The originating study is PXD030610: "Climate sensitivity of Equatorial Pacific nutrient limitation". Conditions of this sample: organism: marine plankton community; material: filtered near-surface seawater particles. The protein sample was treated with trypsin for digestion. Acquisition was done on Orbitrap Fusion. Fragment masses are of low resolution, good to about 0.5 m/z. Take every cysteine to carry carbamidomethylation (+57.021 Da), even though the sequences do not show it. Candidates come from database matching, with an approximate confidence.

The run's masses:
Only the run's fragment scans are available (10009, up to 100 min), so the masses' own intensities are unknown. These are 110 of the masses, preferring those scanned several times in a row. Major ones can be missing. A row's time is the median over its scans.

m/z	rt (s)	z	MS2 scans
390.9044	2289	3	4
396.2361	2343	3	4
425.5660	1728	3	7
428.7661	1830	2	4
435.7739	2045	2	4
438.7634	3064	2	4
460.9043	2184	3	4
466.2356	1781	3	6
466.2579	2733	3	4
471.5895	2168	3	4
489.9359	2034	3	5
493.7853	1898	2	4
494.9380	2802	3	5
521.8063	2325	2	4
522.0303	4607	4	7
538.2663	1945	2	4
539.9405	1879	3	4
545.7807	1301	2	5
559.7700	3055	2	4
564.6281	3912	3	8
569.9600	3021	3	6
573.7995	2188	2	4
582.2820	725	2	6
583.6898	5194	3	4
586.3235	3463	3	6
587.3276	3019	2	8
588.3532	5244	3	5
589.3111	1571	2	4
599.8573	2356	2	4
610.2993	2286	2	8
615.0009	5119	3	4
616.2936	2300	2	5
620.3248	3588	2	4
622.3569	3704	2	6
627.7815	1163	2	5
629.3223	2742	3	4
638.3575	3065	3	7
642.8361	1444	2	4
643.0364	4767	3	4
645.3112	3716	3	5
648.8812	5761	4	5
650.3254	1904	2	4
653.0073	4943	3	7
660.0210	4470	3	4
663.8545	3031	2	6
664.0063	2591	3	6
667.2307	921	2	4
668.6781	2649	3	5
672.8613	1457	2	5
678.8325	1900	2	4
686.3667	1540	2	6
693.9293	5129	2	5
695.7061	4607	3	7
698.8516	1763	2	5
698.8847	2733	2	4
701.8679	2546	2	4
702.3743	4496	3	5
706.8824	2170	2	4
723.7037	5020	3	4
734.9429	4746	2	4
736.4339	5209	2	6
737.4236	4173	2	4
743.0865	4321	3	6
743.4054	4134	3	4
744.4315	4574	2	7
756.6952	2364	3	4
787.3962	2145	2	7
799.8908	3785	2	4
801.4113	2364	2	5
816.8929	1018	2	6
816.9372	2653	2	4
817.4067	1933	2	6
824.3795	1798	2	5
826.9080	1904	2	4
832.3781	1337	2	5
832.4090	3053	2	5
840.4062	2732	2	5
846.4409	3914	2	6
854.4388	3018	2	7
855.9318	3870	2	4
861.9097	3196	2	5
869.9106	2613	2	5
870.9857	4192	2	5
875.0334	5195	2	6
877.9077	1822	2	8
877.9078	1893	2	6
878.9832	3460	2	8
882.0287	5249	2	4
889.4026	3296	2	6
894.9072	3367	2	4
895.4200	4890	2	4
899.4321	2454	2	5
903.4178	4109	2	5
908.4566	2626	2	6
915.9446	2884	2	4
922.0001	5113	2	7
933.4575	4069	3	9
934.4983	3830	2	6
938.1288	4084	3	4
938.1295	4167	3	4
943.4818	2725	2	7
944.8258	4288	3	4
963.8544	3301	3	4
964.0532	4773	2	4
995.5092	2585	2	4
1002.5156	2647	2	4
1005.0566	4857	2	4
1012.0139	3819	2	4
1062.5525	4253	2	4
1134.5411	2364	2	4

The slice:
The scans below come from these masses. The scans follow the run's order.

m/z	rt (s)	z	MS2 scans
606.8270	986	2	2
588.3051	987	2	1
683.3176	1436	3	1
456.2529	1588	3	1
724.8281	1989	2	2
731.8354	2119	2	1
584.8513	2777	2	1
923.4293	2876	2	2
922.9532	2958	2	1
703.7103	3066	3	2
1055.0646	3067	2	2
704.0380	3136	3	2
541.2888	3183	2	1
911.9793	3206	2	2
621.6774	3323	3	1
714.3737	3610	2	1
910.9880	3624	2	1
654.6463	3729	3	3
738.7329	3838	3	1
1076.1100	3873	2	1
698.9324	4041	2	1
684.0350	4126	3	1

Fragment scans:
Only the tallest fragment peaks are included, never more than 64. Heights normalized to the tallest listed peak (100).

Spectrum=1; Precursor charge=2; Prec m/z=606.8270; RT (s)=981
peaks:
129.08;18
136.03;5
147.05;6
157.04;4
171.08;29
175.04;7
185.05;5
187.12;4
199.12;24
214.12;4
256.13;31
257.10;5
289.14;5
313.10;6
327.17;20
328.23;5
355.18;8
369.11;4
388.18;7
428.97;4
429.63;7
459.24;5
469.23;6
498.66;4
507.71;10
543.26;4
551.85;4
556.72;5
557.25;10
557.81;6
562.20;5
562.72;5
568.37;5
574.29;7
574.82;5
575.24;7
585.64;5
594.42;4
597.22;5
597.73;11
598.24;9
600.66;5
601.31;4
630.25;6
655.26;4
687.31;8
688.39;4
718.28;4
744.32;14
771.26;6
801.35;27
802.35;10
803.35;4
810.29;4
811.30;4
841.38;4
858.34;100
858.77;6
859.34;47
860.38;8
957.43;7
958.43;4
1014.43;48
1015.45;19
Marked peaks: {"175.04": "y1", "289.14": "y2", "388.18": "y3", "459.24": "y4", "630.25": "y6", "687.31": "y7", "744.32": "y8", "801.35": "y9", "858.34": "y10", "429.63": "y10^2", "957.43": "y11", "1014.43": "y12", "507.71": "y12^2", "557.25": "y13^2", "199.12": "b2", "256.13": "b3", "355.18": "b4", "469.23": "b6", "157.04": "y1-H2O", "841.38": "y10-NH3", "171.08": "a2", "327.17": "a4", "597.73": "p-H2O^2", "688.39": "y7 isotope", "802.35": "y9 isotope", "958.43": "y11 isotope", "1015.45": "y12 isotope"}
Sequence: VVGVGGGGGNAVNR - almost certain, 99%

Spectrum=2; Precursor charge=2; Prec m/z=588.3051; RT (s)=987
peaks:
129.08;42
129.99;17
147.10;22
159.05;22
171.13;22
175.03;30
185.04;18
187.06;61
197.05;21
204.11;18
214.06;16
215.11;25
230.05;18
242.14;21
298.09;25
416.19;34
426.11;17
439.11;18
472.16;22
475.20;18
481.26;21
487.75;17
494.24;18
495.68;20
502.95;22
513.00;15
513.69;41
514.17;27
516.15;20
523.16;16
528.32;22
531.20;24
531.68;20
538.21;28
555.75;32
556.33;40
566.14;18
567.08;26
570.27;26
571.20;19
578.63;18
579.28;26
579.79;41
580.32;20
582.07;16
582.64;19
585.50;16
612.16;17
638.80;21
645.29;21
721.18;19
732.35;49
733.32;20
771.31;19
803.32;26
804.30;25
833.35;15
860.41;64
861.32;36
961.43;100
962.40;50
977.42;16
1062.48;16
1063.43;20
Marked peaks: {"175.03": "y1", "416.19": "y3", "732.35": "y6", "803.32": "y7", "860.41": "y8", "961.43": "y9", "481.26": "y9^2", "1062.48": "y10", "531.68": "y10^2", "215.11": "b2", "514.17": "y4-NH3", "197.05": "b2-H2O", "298.09": "b3-H2O", "426.11": "b5-H2O", "187.06": "a2", "531.20": "y4 or b6", "645.29": "y5 or b7", "579.28": "p-H2O^2", "733.32": "y6 isotope", "861.32": "y8 isotope", "962.40": "y9 isotope"}
Sequence: ITTGASNDLQR - almost certain, 99%

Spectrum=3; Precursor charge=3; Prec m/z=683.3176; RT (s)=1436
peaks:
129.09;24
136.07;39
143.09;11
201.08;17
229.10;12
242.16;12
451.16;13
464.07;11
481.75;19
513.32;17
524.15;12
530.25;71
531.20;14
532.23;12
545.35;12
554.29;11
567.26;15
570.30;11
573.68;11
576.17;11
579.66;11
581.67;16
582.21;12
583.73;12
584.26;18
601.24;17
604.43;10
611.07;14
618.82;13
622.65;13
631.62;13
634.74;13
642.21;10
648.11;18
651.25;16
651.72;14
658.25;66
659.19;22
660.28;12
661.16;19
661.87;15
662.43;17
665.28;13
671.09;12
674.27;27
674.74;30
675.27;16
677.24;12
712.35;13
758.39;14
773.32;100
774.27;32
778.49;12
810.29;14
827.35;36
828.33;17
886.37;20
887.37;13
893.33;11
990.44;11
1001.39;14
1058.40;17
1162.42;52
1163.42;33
Marked peaks: {"530.25": "y4", "601.24": "y5", "658.25": "y6", "773.32": "y7", "886.37": "y8", "1001.39": "y9", "1058.40": "y10", "611.07": "y11^2", "513.32": "b5", "584.26": "b6", "712.35": "b7", "827.35": "b8", "990.44": "b9", "524.15": "b10^2", "1162.42": "b11", "581.67": "b11^2", "567.26": "b6-NH3", "810.29": "b8-NH3", "677.24": "p-H2O^3", "136.07": "imm. Y", "531.20": "y4 isotope", "659.19": "y6 isotope", "774.27": "y7 isotope", "828.33": "b8 isotope", "887.37": "y8 isotope", "1163.42": "b11 isotope"}
Sequence: KGQAQAQDYGDIDGAPEER - almost certain, 99%

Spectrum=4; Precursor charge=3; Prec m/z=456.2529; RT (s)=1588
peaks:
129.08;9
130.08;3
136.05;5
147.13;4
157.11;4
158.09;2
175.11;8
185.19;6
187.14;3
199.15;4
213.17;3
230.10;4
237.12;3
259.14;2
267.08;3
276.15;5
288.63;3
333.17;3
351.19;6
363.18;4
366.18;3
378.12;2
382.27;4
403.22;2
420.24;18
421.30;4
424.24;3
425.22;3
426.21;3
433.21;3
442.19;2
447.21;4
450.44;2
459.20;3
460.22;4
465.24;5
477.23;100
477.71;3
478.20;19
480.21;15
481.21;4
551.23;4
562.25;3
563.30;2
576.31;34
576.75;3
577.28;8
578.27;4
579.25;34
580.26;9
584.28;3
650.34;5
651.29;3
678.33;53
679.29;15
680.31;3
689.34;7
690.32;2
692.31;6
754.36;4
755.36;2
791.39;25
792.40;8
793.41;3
Marked peaks: {"175.11": "y1", "276.15": "y2", "363.18": "y3", "420.24": "y4", "477.23": "y5", "576.31": "y6", "689.34": "y7", "351.19": "b4", "480.21": "b5", "579.25": "b6", "678.33": "b7", "791.39": "b8", "157.11": "y1-H2O", "259.14": "y2-NH3", "403.22": "y4-NH3", "459.20": "y5-H2O", "460.22": "y5-NH3", "333.17": "b4-H2O", "421.30": "y4 isotope", "481.21": "b5 isotope", "580.26": "b6 isotope", "679.29": "b7 isotope", "690.32": "y7 isotope", "792.40": "b8 isotope"}
Sequence: GGVHEVVLVGGSTR - almost certain, 99%

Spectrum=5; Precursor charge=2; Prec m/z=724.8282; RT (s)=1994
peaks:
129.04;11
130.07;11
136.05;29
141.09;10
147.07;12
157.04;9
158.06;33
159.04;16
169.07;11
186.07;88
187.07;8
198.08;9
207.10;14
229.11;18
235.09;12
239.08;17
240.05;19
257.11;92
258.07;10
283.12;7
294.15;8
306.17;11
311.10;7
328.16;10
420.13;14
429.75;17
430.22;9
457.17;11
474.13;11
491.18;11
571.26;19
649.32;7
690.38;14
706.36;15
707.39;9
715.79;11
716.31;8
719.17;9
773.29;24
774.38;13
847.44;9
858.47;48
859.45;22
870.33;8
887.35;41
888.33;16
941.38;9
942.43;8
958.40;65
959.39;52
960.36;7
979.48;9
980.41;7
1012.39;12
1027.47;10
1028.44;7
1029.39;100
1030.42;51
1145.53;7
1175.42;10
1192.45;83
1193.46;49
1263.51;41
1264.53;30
Marked peaks: {"147.07": "y1", "294.15": "y2", "457.17": "y3", "571.26": "y4", "773.29": "y6", "887.35": "y7", "958.40": "y8", "1029.39": "y9", "1192.45": "y10", "1263.51": "y11", "186.07": "b2", "257.11": "b3", "420.13": "b4", "491.18": "b5", "129.04": "y1-H2O", "130.07": "y1-NH3", "870.33": "y7-NH3", "941.38": "y8-NH3", "1012.39": "y9-NH3", "1175.42": "y10-NH3", "169.07": "b2-NH3", "239.08": "b3-H2O", "240.05": "b3-NH3", "474.13": "b5-NH3", "158.06": "a2", "229.11": "a3", "715.79": "p-H2O^2", "136.05": "imm. Y", "774.38": "y6 isotope", "888.33": "y7 isotope", "1030.42": "y9 isotope", "1193.46": "y10 isotope", "1264.53": "y11 isotope"}
Sequence: NAAYAANSDNYFK - almost certain, 99%

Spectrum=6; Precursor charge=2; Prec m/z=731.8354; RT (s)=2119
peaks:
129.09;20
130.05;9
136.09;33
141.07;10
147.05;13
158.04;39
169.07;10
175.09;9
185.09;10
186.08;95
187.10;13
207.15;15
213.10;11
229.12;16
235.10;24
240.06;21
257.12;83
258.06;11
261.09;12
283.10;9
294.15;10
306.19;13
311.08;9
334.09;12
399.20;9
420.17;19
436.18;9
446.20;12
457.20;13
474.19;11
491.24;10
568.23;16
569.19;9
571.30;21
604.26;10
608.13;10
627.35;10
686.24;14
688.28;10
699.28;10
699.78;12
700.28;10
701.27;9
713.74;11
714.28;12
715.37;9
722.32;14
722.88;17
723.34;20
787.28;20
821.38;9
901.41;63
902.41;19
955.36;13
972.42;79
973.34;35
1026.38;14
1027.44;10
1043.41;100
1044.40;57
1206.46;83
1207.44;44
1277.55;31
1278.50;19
Marked peaks: -
Sequence: unassigned

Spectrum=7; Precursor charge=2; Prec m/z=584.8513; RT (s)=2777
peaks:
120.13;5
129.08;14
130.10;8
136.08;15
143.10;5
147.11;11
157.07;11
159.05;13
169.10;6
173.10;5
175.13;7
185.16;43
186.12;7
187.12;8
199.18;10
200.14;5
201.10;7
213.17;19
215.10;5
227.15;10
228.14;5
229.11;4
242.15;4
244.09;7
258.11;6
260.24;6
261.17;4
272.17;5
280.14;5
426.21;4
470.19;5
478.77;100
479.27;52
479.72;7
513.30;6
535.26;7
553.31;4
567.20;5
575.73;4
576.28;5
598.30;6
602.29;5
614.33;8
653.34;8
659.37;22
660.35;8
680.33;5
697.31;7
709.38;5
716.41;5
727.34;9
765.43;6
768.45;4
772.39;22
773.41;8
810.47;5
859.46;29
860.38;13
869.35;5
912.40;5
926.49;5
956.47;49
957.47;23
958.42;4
Marked peaks: {"147.11": "y1", "260.24": "y2", "602.29": "y5", "659.37": "y6", "772.39": "y7", "859.46": "y8", "956.47": "y9", "478.77": "y9^2", "535.26": "y10^2", "213.17": "b2", "810.47": "b8", "129.08": "y1-H2O", "242.15": "y2-H2O", "185.16": "a2", "653.34": "a7", "660.35": "y6 isotope", "773.41": "y7 isotope", "860.38": "y8 isotope", "957.47": "y9 isotope"}
Sequence: VLPSIGNEVLK - almost certain, 99%

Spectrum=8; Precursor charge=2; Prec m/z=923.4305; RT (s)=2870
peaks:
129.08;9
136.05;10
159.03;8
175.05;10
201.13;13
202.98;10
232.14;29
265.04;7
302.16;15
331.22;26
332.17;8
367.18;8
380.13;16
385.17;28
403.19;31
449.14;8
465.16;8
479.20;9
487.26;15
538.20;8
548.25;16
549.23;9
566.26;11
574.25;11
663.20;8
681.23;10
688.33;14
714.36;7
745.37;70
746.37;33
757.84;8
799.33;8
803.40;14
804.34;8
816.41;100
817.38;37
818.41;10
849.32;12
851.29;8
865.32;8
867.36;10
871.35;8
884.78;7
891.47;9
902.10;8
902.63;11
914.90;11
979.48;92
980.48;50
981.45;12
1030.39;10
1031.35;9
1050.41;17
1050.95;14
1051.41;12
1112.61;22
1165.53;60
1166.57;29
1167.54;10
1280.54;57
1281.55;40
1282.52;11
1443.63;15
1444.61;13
Marked peaks: {"232.14": "y2", "331.22": "y3", "487.26": "y5", "574.25": "y6", "688.33": "y7", "745.37": "y8", "816.41": "y9", "979.48": "y10", "1165.53": "y11", "1280.54": "y12", "1443.63": "y13", "202.98": "b2", "302.16": "b3", "403.19": "b4", "566.26": "b5", "681.23": "b6", "867.36": "b7", "1030.39": "b8", "799.33": "y9-NH3", "385.17": "b4-H2O", "548.25": "b5-H2O", "663.20": "b6-H2O", "849.32": "b7-H2O", "538.20": "a5", "175.05": "y1 or a2", "136.05": "imm. Y", "159.03": "imm. W", "746.37": "y8 isotope", "817.38": "y9 isotope", "980.48": "y10 isotope", "1166.57": "y11 isotope", "1281.55": "y12 isotope", "1444.61": "y13 isotope"}
Sequence: SDVTYDWYAGNSGVVGR - almost certain, 99%

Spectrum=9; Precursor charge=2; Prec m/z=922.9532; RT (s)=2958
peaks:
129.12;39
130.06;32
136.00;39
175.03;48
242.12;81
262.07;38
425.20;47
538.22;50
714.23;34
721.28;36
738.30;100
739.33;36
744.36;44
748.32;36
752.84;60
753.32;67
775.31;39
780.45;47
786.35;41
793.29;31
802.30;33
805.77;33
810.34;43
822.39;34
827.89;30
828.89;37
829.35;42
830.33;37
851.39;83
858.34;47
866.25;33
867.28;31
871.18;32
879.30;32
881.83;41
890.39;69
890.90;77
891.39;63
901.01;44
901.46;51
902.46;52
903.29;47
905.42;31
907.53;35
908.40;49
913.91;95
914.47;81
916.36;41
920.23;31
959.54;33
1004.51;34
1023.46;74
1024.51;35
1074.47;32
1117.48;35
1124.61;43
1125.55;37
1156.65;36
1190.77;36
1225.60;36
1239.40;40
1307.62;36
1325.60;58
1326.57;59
Marked peaks: {"175.03": "y1", "262.07": "y2", "425.20": "y3", "538.22": "y4", "738.30": "y6", "851.39": "y7", "1023.46": "y9", "1124.61": "y10", "1325.60": "y12", "802.30": "y14^2", "242.12": "b3", "721.28": "b7", "1307.62": "b13", "913.91": "p-H2O^2", "136.00": "imm. Y", "739.33": "y6 isotope", "1024.51": "y9 isotope", "1125.55": "y10 isotope", "1326.57": "y12 isotope"}
Sequence: AVAMM(ox)SNTTAIAELYSR - more likely than not, 70% / AVAM(ox)MSNTTAIAELYSR - less likely, 25%
Same sequence; the site is what is uncertain.

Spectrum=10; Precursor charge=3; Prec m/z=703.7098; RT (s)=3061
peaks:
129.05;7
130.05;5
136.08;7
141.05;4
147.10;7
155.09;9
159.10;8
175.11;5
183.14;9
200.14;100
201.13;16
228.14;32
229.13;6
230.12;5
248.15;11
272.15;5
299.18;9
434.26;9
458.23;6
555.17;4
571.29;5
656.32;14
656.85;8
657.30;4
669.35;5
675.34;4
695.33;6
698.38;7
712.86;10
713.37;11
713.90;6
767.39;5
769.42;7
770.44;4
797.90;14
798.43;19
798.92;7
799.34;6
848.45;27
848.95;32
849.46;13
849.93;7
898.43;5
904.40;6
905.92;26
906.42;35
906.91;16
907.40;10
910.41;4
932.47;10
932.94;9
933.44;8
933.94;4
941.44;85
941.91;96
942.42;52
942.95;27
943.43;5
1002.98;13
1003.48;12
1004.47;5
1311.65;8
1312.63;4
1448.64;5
Marked peaks: {"147.10": "y1", "248.15": "y2", "434.26": "y3", "675.34": "y5", "1311.65": "y11", "656.32": "y11^2", "713.37": "y12^2", "769.42": "y13^2", "797.90": "y14^2", "848.95": "y15^2", "906.42": "y16^2", "941.91": "y17^2", "228.14": "b2", "299.18": "b3", "798.43": "b8", "129.05": "y1-H2O", "932.47": "y17-H2O^2", "555.17": "b6-NH3", "200.14": "a2", "159.10": "imm. W", "1312.63": "y11 isotope"}
Sequence: NIADTGILPDRGPNQIWTK - almost certain, 99%

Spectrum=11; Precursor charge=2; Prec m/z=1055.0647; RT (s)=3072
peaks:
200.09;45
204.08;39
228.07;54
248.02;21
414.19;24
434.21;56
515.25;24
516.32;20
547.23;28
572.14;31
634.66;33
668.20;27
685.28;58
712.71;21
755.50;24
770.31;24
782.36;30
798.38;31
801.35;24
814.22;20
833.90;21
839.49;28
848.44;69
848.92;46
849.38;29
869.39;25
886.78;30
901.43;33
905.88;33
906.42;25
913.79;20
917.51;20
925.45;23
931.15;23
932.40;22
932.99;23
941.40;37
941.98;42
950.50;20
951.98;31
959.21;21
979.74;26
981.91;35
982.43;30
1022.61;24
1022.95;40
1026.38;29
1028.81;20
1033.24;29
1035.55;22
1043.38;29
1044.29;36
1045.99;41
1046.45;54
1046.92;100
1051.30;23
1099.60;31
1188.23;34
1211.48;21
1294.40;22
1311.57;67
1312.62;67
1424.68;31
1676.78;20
The same neutral mass as scan 10, at another charge and at about the same time. The peaks in common include scan 10's b2, b8, y2, y3, y11 and y17^2.
Marked peaks: {"248.02": "y2", "434.21": "y3", "547.23": "y4", "1099.60": "y9", "1311.57": "y11", "1424.68": "y12", "848.44": "y15^2", "905.88": "y16^2", "941.98": "y17^2", "228.07": "b2", "414.19": "b4", "515.25": "b5", "572.14": "b6", "685.28": "b7", "798.38": "b8", "981.91": "b18^2", "869.39": "y7-NH3", "925.45": "y8-H2O", "839.49": "y15-H2O^2", "932.40": "y17-H2O^2", "668.20": "b7-NH3", "200.09": "a2", "770.31": "a8", "1046.45": "p-H2O^2", "1312.62": "y11 isotope"}
Sequence: NIADTGILPDRGPNQIWTK - almost certain, 99%

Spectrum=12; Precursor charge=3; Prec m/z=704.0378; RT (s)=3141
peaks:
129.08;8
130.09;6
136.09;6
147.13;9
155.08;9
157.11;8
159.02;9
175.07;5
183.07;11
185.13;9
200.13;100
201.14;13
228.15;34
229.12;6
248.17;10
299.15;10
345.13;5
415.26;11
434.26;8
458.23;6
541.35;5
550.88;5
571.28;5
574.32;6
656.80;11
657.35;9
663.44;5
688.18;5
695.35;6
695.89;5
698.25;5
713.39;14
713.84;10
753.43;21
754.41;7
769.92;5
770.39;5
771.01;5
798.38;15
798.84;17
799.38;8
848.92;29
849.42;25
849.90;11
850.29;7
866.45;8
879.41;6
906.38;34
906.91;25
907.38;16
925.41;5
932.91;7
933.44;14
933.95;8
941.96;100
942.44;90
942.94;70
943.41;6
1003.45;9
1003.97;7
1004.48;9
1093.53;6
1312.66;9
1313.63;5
Against scan 11, the neutral mass is about 0.98 Da heavier. Shared peaks include that scan's b2, y2, y3, y15^2, y16^2 and y17^2.
Marked peaks: {"147.13": "y1", "248.17": "y2", "434.26": "y3", "550.88": "y9^2", "1312.66": "y11", "656.80": "y11^2", "713.39": "y12^2", "769.92": "y13^2", "798.84": "y14^2", "848.92": "y15^2", "906.38": "y16^2", "941.96": "y17^2", "228.15": "b2", "299.15": "b3", "129.08": "y1-H2O", "200.13": "a2", "933.44": "y17-NH3^2 or y17-H2O^2", "698.25": "p-H2O^3", "159.02": "imm. W", "1313.63": "y11 isotope"}
Sequence: NIADTGILPDRGPN(deam)QIWTK - more likely than not, 70% / NIADTGILPDRGPNQ(deam)IWTK - less likely, 20%
Same sequence; the site is what is uncertain.

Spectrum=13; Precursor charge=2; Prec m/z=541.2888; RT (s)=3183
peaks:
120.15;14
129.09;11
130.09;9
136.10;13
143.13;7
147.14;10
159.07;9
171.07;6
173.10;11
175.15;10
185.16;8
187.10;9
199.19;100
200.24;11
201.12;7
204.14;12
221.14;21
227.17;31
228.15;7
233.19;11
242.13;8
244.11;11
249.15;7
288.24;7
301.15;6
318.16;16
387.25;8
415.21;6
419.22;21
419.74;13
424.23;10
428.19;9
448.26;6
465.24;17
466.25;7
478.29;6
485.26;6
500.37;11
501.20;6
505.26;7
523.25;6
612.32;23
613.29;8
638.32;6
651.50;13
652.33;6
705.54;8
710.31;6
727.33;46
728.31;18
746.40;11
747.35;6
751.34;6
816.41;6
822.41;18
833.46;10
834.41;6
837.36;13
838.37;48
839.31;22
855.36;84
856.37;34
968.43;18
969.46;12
Marked peaks: {"147.14": "y1", "204.14": "y2", "318.16": "y3", "465.24": "y4", "233.19": "y4^2", "612.32": "y5", "727.33": "y6", "855.36": "y7", "428.19": "y7^2", "968.43": "y8", "227.17": "b2", "129.09": "y1-H2O", "187.10": "y2-NH3", "301.15": "y3-NH3", "448.26": "y4-NH3", "710.31": "y6-NH3", "837.36": "y7-H2O", "838.37": "y7-NH3", "746.40": "b6-H2O", "199.19": "a2", "120.15": "imm. F", "466.25": "y4 isotope", "613.29": "y5 isotope", "728.31": "y6 isotope", "839.31": "y7-NH3 isotope", "856.37": "y7 isotope", "969.46": "y8 isotope"}
Sequence: LLQDFFNGK - almost certain, 99%

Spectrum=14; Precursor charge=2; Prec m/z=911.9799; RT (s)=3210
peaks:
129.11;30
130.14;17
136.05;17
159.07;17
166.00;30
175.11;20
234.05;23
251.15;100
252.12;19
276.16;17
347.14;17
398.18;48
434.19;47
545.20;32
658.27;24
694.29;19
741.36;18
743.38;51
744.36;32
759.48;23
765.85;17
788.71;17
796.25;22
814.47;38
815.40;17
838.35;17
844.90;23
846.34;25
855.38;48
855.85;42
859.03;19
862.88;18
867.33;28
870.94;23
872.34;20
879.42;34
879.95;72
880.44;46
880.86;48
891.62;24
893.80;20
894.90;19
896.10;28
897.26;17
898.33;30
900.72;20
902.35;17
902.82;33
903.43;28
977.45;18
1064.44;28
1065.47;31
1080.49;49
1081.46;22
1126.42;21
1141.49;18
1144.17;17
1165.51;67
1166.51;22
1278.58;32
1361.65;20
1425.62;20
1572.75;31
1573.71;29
Marked peaks: {"276.16": "y2", "347.14": "y3", "434.19": "y4", "743.38": "y7", "814.47": "y8", "977.45": "y9", "1064.44": "y10", "1165.51": "y11", "1278.58": "y12", "1425.62": "y13", "1572.75": "y14", "855.38": "y15^2", "251.15": "b2", "398.18": "b3", "545.20": "b4", "658.27": "b5", "759.48": "b6", "846.34": "b7", "1080.49": "b9", "129.11": "y1-H2O", "234.05": "b2-NH3", "741.36": "b6-H2O", "1361.65": "a12", "902.82": "p-H2O^2", "136.05": "imm. Y", "744.36": "y7 isotope", "815.40": "y8 isotope", "1081.46": "b9 isotope", "1166.51": "y11 isotope", "1573.71": "y14 isotope"}
Sequence: IHFM(ox)LTSYAPVISAEK - almost certain, 99%

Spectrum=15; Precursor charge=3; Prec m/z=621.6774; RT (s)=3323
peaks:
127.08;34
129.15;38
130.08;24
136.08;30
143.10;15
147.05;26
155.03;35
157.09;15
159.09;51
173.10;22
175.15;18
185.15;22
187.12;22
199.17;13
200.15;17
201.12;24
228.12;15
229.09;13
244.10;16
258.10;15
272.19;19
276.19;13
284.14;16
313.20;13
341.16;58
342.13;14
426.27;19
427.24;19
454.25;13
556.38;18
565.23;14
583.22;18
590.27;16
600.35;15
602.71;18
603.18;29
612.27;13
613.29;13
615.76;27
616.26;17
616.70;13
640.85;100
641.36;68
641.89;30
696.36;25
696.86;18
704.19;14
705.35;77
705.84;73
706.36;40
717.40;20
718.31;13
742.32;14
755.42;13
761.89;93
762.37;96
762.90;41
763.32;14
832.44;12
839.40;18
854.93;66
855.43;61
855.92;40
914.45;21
Marked peaks: {"147.05": "y1", "276.19": "y2", "914.45": "y9", "640.85": "y12^2", "705.35": "y13^2", "762.37": "y14^2", "854.93": "y15^2", "155.03": "b2", "341.16": "b3", "454.25": "b4", "583.22": "b5", "129.15": "y1-H2O", "258.10": "y2-H2O", "742.32": "y7-H2O", "565.23": "b5-H2O", "127.08": "a2", "313.20": "a3", "615.76": "p-H2O^3", "159.09": "imm. W"}
Sequence: GPWLEPLRGPNGLSLEK - highly likely, 90%

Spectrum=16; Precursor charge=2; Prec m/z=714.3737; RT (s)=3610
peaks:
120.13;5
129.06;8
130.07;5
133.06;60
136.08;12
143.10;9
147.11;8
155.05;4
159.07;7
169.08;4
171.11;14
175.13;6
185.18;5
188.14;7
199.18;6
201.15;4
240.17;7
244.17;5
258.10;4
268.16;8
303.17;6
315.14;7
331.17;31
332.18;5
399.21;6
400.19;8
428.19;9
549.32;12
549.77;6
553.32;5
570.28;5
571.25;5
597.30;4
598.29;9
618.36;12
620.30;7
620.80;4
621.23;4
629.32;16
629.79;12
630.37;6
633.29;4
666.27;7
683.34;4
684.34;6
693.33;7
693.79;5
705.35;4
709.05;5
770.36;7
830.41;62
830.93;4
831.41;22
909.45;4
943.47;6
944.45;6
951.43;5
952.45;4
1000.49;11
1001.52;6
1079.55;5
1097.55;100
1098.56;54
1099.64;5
Marked peaks: {"147.11": "y1", "618.36": "y5", "830.41": "y7", "943.47": "y8", "1000.49": "y9", "1097.55": "y10", "549.32": "y10^2", "629.32": "y11^2", "171.11": "b2", "428.19": "b4", "598.29": "b6", "129.06": "y1-H2O", "143.10": "a2", "303.17": "a3", "400.19": "a4", "570.28": "a6", "331.17": "b3 or y3", "705.35": "p-H2O^2", "159.07": "imm. W", "1001.52": "y9 isotope", "1098.56": "y10 isotope"}
Sequence: GLCPGLPDWTALK - almost certain, 99%

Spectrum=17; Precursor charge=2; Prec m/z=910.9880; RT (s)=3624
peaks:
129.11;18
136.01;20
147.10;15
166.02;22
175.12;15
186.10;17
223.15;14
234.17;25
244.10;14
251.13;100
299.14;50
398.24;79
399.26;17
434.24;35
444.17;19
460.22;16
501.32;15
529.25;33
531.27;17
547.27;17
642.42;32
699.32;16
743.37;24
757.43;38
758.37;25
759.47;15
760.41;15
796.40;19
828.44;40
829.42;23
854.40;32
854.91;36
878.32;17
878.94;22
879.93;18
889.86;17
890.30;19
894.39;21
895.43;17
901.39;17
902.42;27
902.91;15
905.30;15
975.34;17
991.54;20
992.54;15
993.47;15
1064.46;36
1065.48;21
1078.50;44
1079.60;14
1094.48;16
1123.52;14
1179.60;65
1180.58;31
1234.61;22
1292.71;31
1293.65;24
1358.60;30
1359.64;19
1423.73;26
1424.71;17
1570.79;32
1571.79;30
Marked peaks: -
Sequence: no confident match

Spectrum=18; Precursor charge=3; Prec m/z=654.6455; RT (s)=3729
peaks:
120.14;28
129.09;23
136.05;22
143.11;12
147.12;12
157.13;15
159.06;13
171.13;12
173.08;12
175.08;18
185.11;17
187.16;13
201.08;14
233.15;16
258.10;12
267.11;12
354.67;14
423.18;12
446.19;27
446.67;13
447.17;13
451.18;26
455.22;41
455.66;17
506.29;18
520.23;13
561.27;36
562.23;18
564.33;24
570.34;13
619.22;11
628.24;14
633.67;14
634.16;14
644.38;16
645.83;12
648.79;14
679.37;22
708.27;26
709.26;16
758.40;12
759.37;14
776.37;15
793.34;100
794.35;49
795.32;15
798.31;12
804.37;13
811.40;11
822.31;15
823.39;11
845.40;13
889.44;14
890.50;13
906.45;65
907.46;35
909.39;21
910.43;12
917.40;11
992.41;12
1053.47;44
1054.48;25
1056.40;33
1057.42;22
Marked peaks: {"175.08": "y1", "451.18": "y3", "564.33": "y4", "679.37": "y5", "793.34": "y6", "906.45": "y7", "1053.47": "y8", "628.24": "y10^2", "561.27": "b5", "708.27": "b6", "354.67": "b6^2", "822.31": "b7", "909.39": "b8", "455.22": "b8^2", "1056.40": "b9", "776.37": "y6-NH3", "889.44": "y7-NH3", "446.19": "b8-H2O^2", "129.09": "a1", "648.79": "p-H2O^3", "120.14": "imm. F", "562.23": "b5 isotope", "794.35": "y6 isotope", "907.46": "y7 isotope", "910.43": "b8 isotope", "1054.48": "y8 isotope", "1057.42": "b9 isotope"}
Sequence: RGM(ox)SIM(ox)NSFINDIFER - almost certain, 99%

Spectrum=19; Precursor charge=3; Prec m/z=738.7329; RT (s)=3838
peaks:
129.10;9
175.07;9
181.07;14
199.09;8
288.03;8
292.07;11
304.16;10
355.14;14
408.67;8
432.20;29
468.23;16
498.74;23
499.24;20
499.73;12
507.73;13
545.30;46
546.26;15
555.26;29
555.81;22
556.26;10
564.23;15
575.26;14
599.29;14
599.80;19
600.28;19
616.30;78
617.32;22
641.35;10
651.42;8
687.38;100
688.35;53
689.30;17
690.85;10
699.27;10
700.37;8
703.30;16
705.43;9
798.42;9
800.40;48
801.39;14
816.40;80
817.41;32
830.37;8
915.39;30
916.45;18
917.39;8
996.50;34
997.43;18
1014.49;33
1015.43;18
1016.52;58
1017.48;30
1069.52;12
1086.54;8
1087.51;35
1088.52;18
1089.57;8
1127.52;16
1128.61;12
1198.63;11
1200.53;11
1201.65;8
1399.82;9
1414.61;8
Marked peaks: -
Sequence: unknown

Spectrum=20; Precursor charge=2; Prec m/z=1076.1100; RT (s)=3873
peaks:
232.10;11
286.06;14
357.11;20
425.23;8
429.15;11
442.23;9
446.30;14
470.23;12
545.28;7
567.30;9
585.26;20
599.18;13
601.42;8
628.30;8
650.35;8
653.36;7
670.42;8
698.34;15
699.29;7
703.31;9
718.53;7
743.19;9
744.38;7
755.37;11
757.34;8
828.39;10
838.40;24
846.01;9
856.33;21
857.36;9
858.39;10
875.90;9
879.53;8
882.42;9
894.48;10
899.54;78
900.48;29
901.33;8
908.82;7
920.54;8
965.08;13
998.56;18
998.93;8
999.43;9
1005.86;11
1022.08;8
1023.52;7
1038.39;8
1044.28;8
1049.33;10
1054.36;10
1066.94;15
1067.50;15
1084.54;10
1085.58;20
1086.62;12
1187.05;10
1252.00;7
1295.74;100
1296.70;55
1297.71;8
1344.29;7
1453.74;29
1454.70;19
Marked peaks: {"232.10": "y2", "446.30": "y4", "703.31": "y7", "899.54": "y9", "998.56": "y10", "1085.58": "y11", "1295.74": "y13", "286.06": "b3", "357.11": "b4", "429.15": "y4-NH3", "882.42": "y9-NH3", "838.40": "b9-NH3", "900.48": "y9 isotope", "1086.62": "y11 isotope", "1296.70": "y13 isotope"}
Sequence: GVEARDLGGPISVPVGISTLGR picked at isotope +1 - highly likely, 90%

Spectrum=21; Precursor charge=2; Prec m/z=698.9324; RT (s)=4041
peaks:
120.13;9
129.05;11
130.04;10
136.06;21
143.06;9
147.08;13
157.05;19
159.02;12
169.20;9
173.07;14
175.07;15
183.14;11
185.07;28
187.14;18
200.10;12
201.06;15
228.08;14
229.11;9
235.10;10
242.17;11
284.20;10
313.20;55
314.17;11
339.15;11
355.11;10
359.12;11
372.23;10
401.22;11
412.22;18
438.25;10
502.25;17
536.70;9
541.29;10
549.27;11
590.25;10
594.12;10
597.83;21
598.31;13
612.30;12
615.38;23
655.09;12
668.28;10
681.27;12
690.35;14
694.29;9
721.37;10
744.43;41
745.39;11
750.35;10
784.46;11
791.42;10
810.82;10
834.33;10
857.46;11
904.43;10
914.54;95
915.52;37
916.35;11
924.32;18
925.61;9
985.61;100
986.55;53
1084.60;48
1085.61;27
Marked peaks: {"175.07": "y1", "401.22": "y3", "502.25": "y4", "615.38": "y5", "744.43": "y6", "857.46": "y7", "914.54": "y8", "985.61": "y9", "1084.60": "y10", "185.07": "b2", "313.20": "b3", "412.22": "b4", "157.05": "a2 or y1-H2O", "745.39": "y6 isotope", "915.52": "y8 isotope", "986.55": "y9 isotope", "1085.61": "y10 isotope"}
Sequence: ALQVAGLEITLIR - almost certain, 99%

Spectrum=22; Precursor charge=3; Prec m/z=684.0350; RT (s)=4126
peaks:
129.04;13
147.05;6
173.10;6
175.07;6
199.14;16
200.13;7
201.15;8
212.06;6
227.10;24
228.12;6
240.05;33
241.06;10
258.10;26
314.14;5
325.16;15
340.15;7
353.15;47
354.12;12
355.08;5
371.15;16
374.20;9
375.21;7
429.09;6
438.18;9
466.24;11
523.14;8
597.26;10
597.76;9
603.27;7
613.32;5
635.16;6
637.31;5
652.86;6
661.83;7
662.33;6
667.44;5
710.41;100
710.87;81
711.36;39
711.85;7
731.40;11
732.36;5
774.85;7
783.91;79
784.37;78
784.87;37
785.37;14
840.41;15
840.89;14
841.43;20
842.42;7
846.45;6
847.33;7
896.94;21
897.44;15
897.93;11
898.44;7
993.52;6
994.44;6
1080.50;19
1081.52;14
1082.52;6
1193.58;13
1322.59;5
Marked peaks: {"175.07": "y1", "731.40": "y6", "846.45": "y7", "993.52": "y8", "1080.50": "y9", "1193.58": "y10", "597.26": "y10^2", "1322.59": "y11", "661.83": "y11^2", "710.41": "y12^2", "783.91": "y13^2", "523.14": "y13^3", "840.89": "y14^2", "896.94": "y15^2", "258.10": "b2", "371.15": "b3", "652.86": "y11-H2O^2", "774.85": "y13-H2O^2", "240.05": "b2-H2O", "353.15": "b3-H2O", "466.24": "b4-H2O", "613.32": "b5-H2O", "354.12": "b3-H2O isotope", "732.36": "y6 isotope", "1081.52": "y9 isotope"}
Sequence: EQLIFPEISFDKIDSIR - almost certain, 99%

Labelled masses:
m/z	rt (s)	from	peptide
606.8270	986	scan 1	VVGVGGGGGNAVNR
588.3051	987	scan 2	ITTGASNDLQR
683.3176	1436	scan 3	KGQAQAQDYGDIDGAPEER
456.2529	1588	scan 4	GGVHEVVLVGGSTR
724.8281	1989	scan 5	NAAYAANSDNYFK
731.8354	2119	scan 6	no label
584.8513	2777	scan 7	VLPSIGNEVLK
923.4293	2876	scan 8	SDVTYDWYAGNSGVVGR
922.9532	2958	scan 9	AVAMM(ox)SNTTAIAELYSR (site uncertain)
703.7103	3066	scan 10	NIADTGILPDRGPNQIWTK
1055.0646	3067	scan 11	NIADTGILPDRGPNQIWTK
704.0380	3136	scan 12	NIADTGILPDRGPN(deam)QIWTK (site uncertain)
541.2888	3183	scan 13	LLQDFFNGK
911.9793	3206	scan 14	IHFM(ox)LTSYAPVISAEK
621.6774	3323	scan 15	GPWLEPLRGPNGLSLEK
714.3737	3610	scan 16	GLCPGLPDWTALK
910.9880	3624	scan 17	no label
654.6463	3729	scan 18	RGM(ox)SIM(ox)NSFINDIFER
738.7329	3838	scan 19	no label
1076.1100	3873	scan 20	GVEARDLGGPISVPVGISTLGR picked at isotope +1
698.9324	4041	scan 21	ALQVAGLEITLIR
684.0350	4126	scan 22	EQLIFPEISFDKIDSIR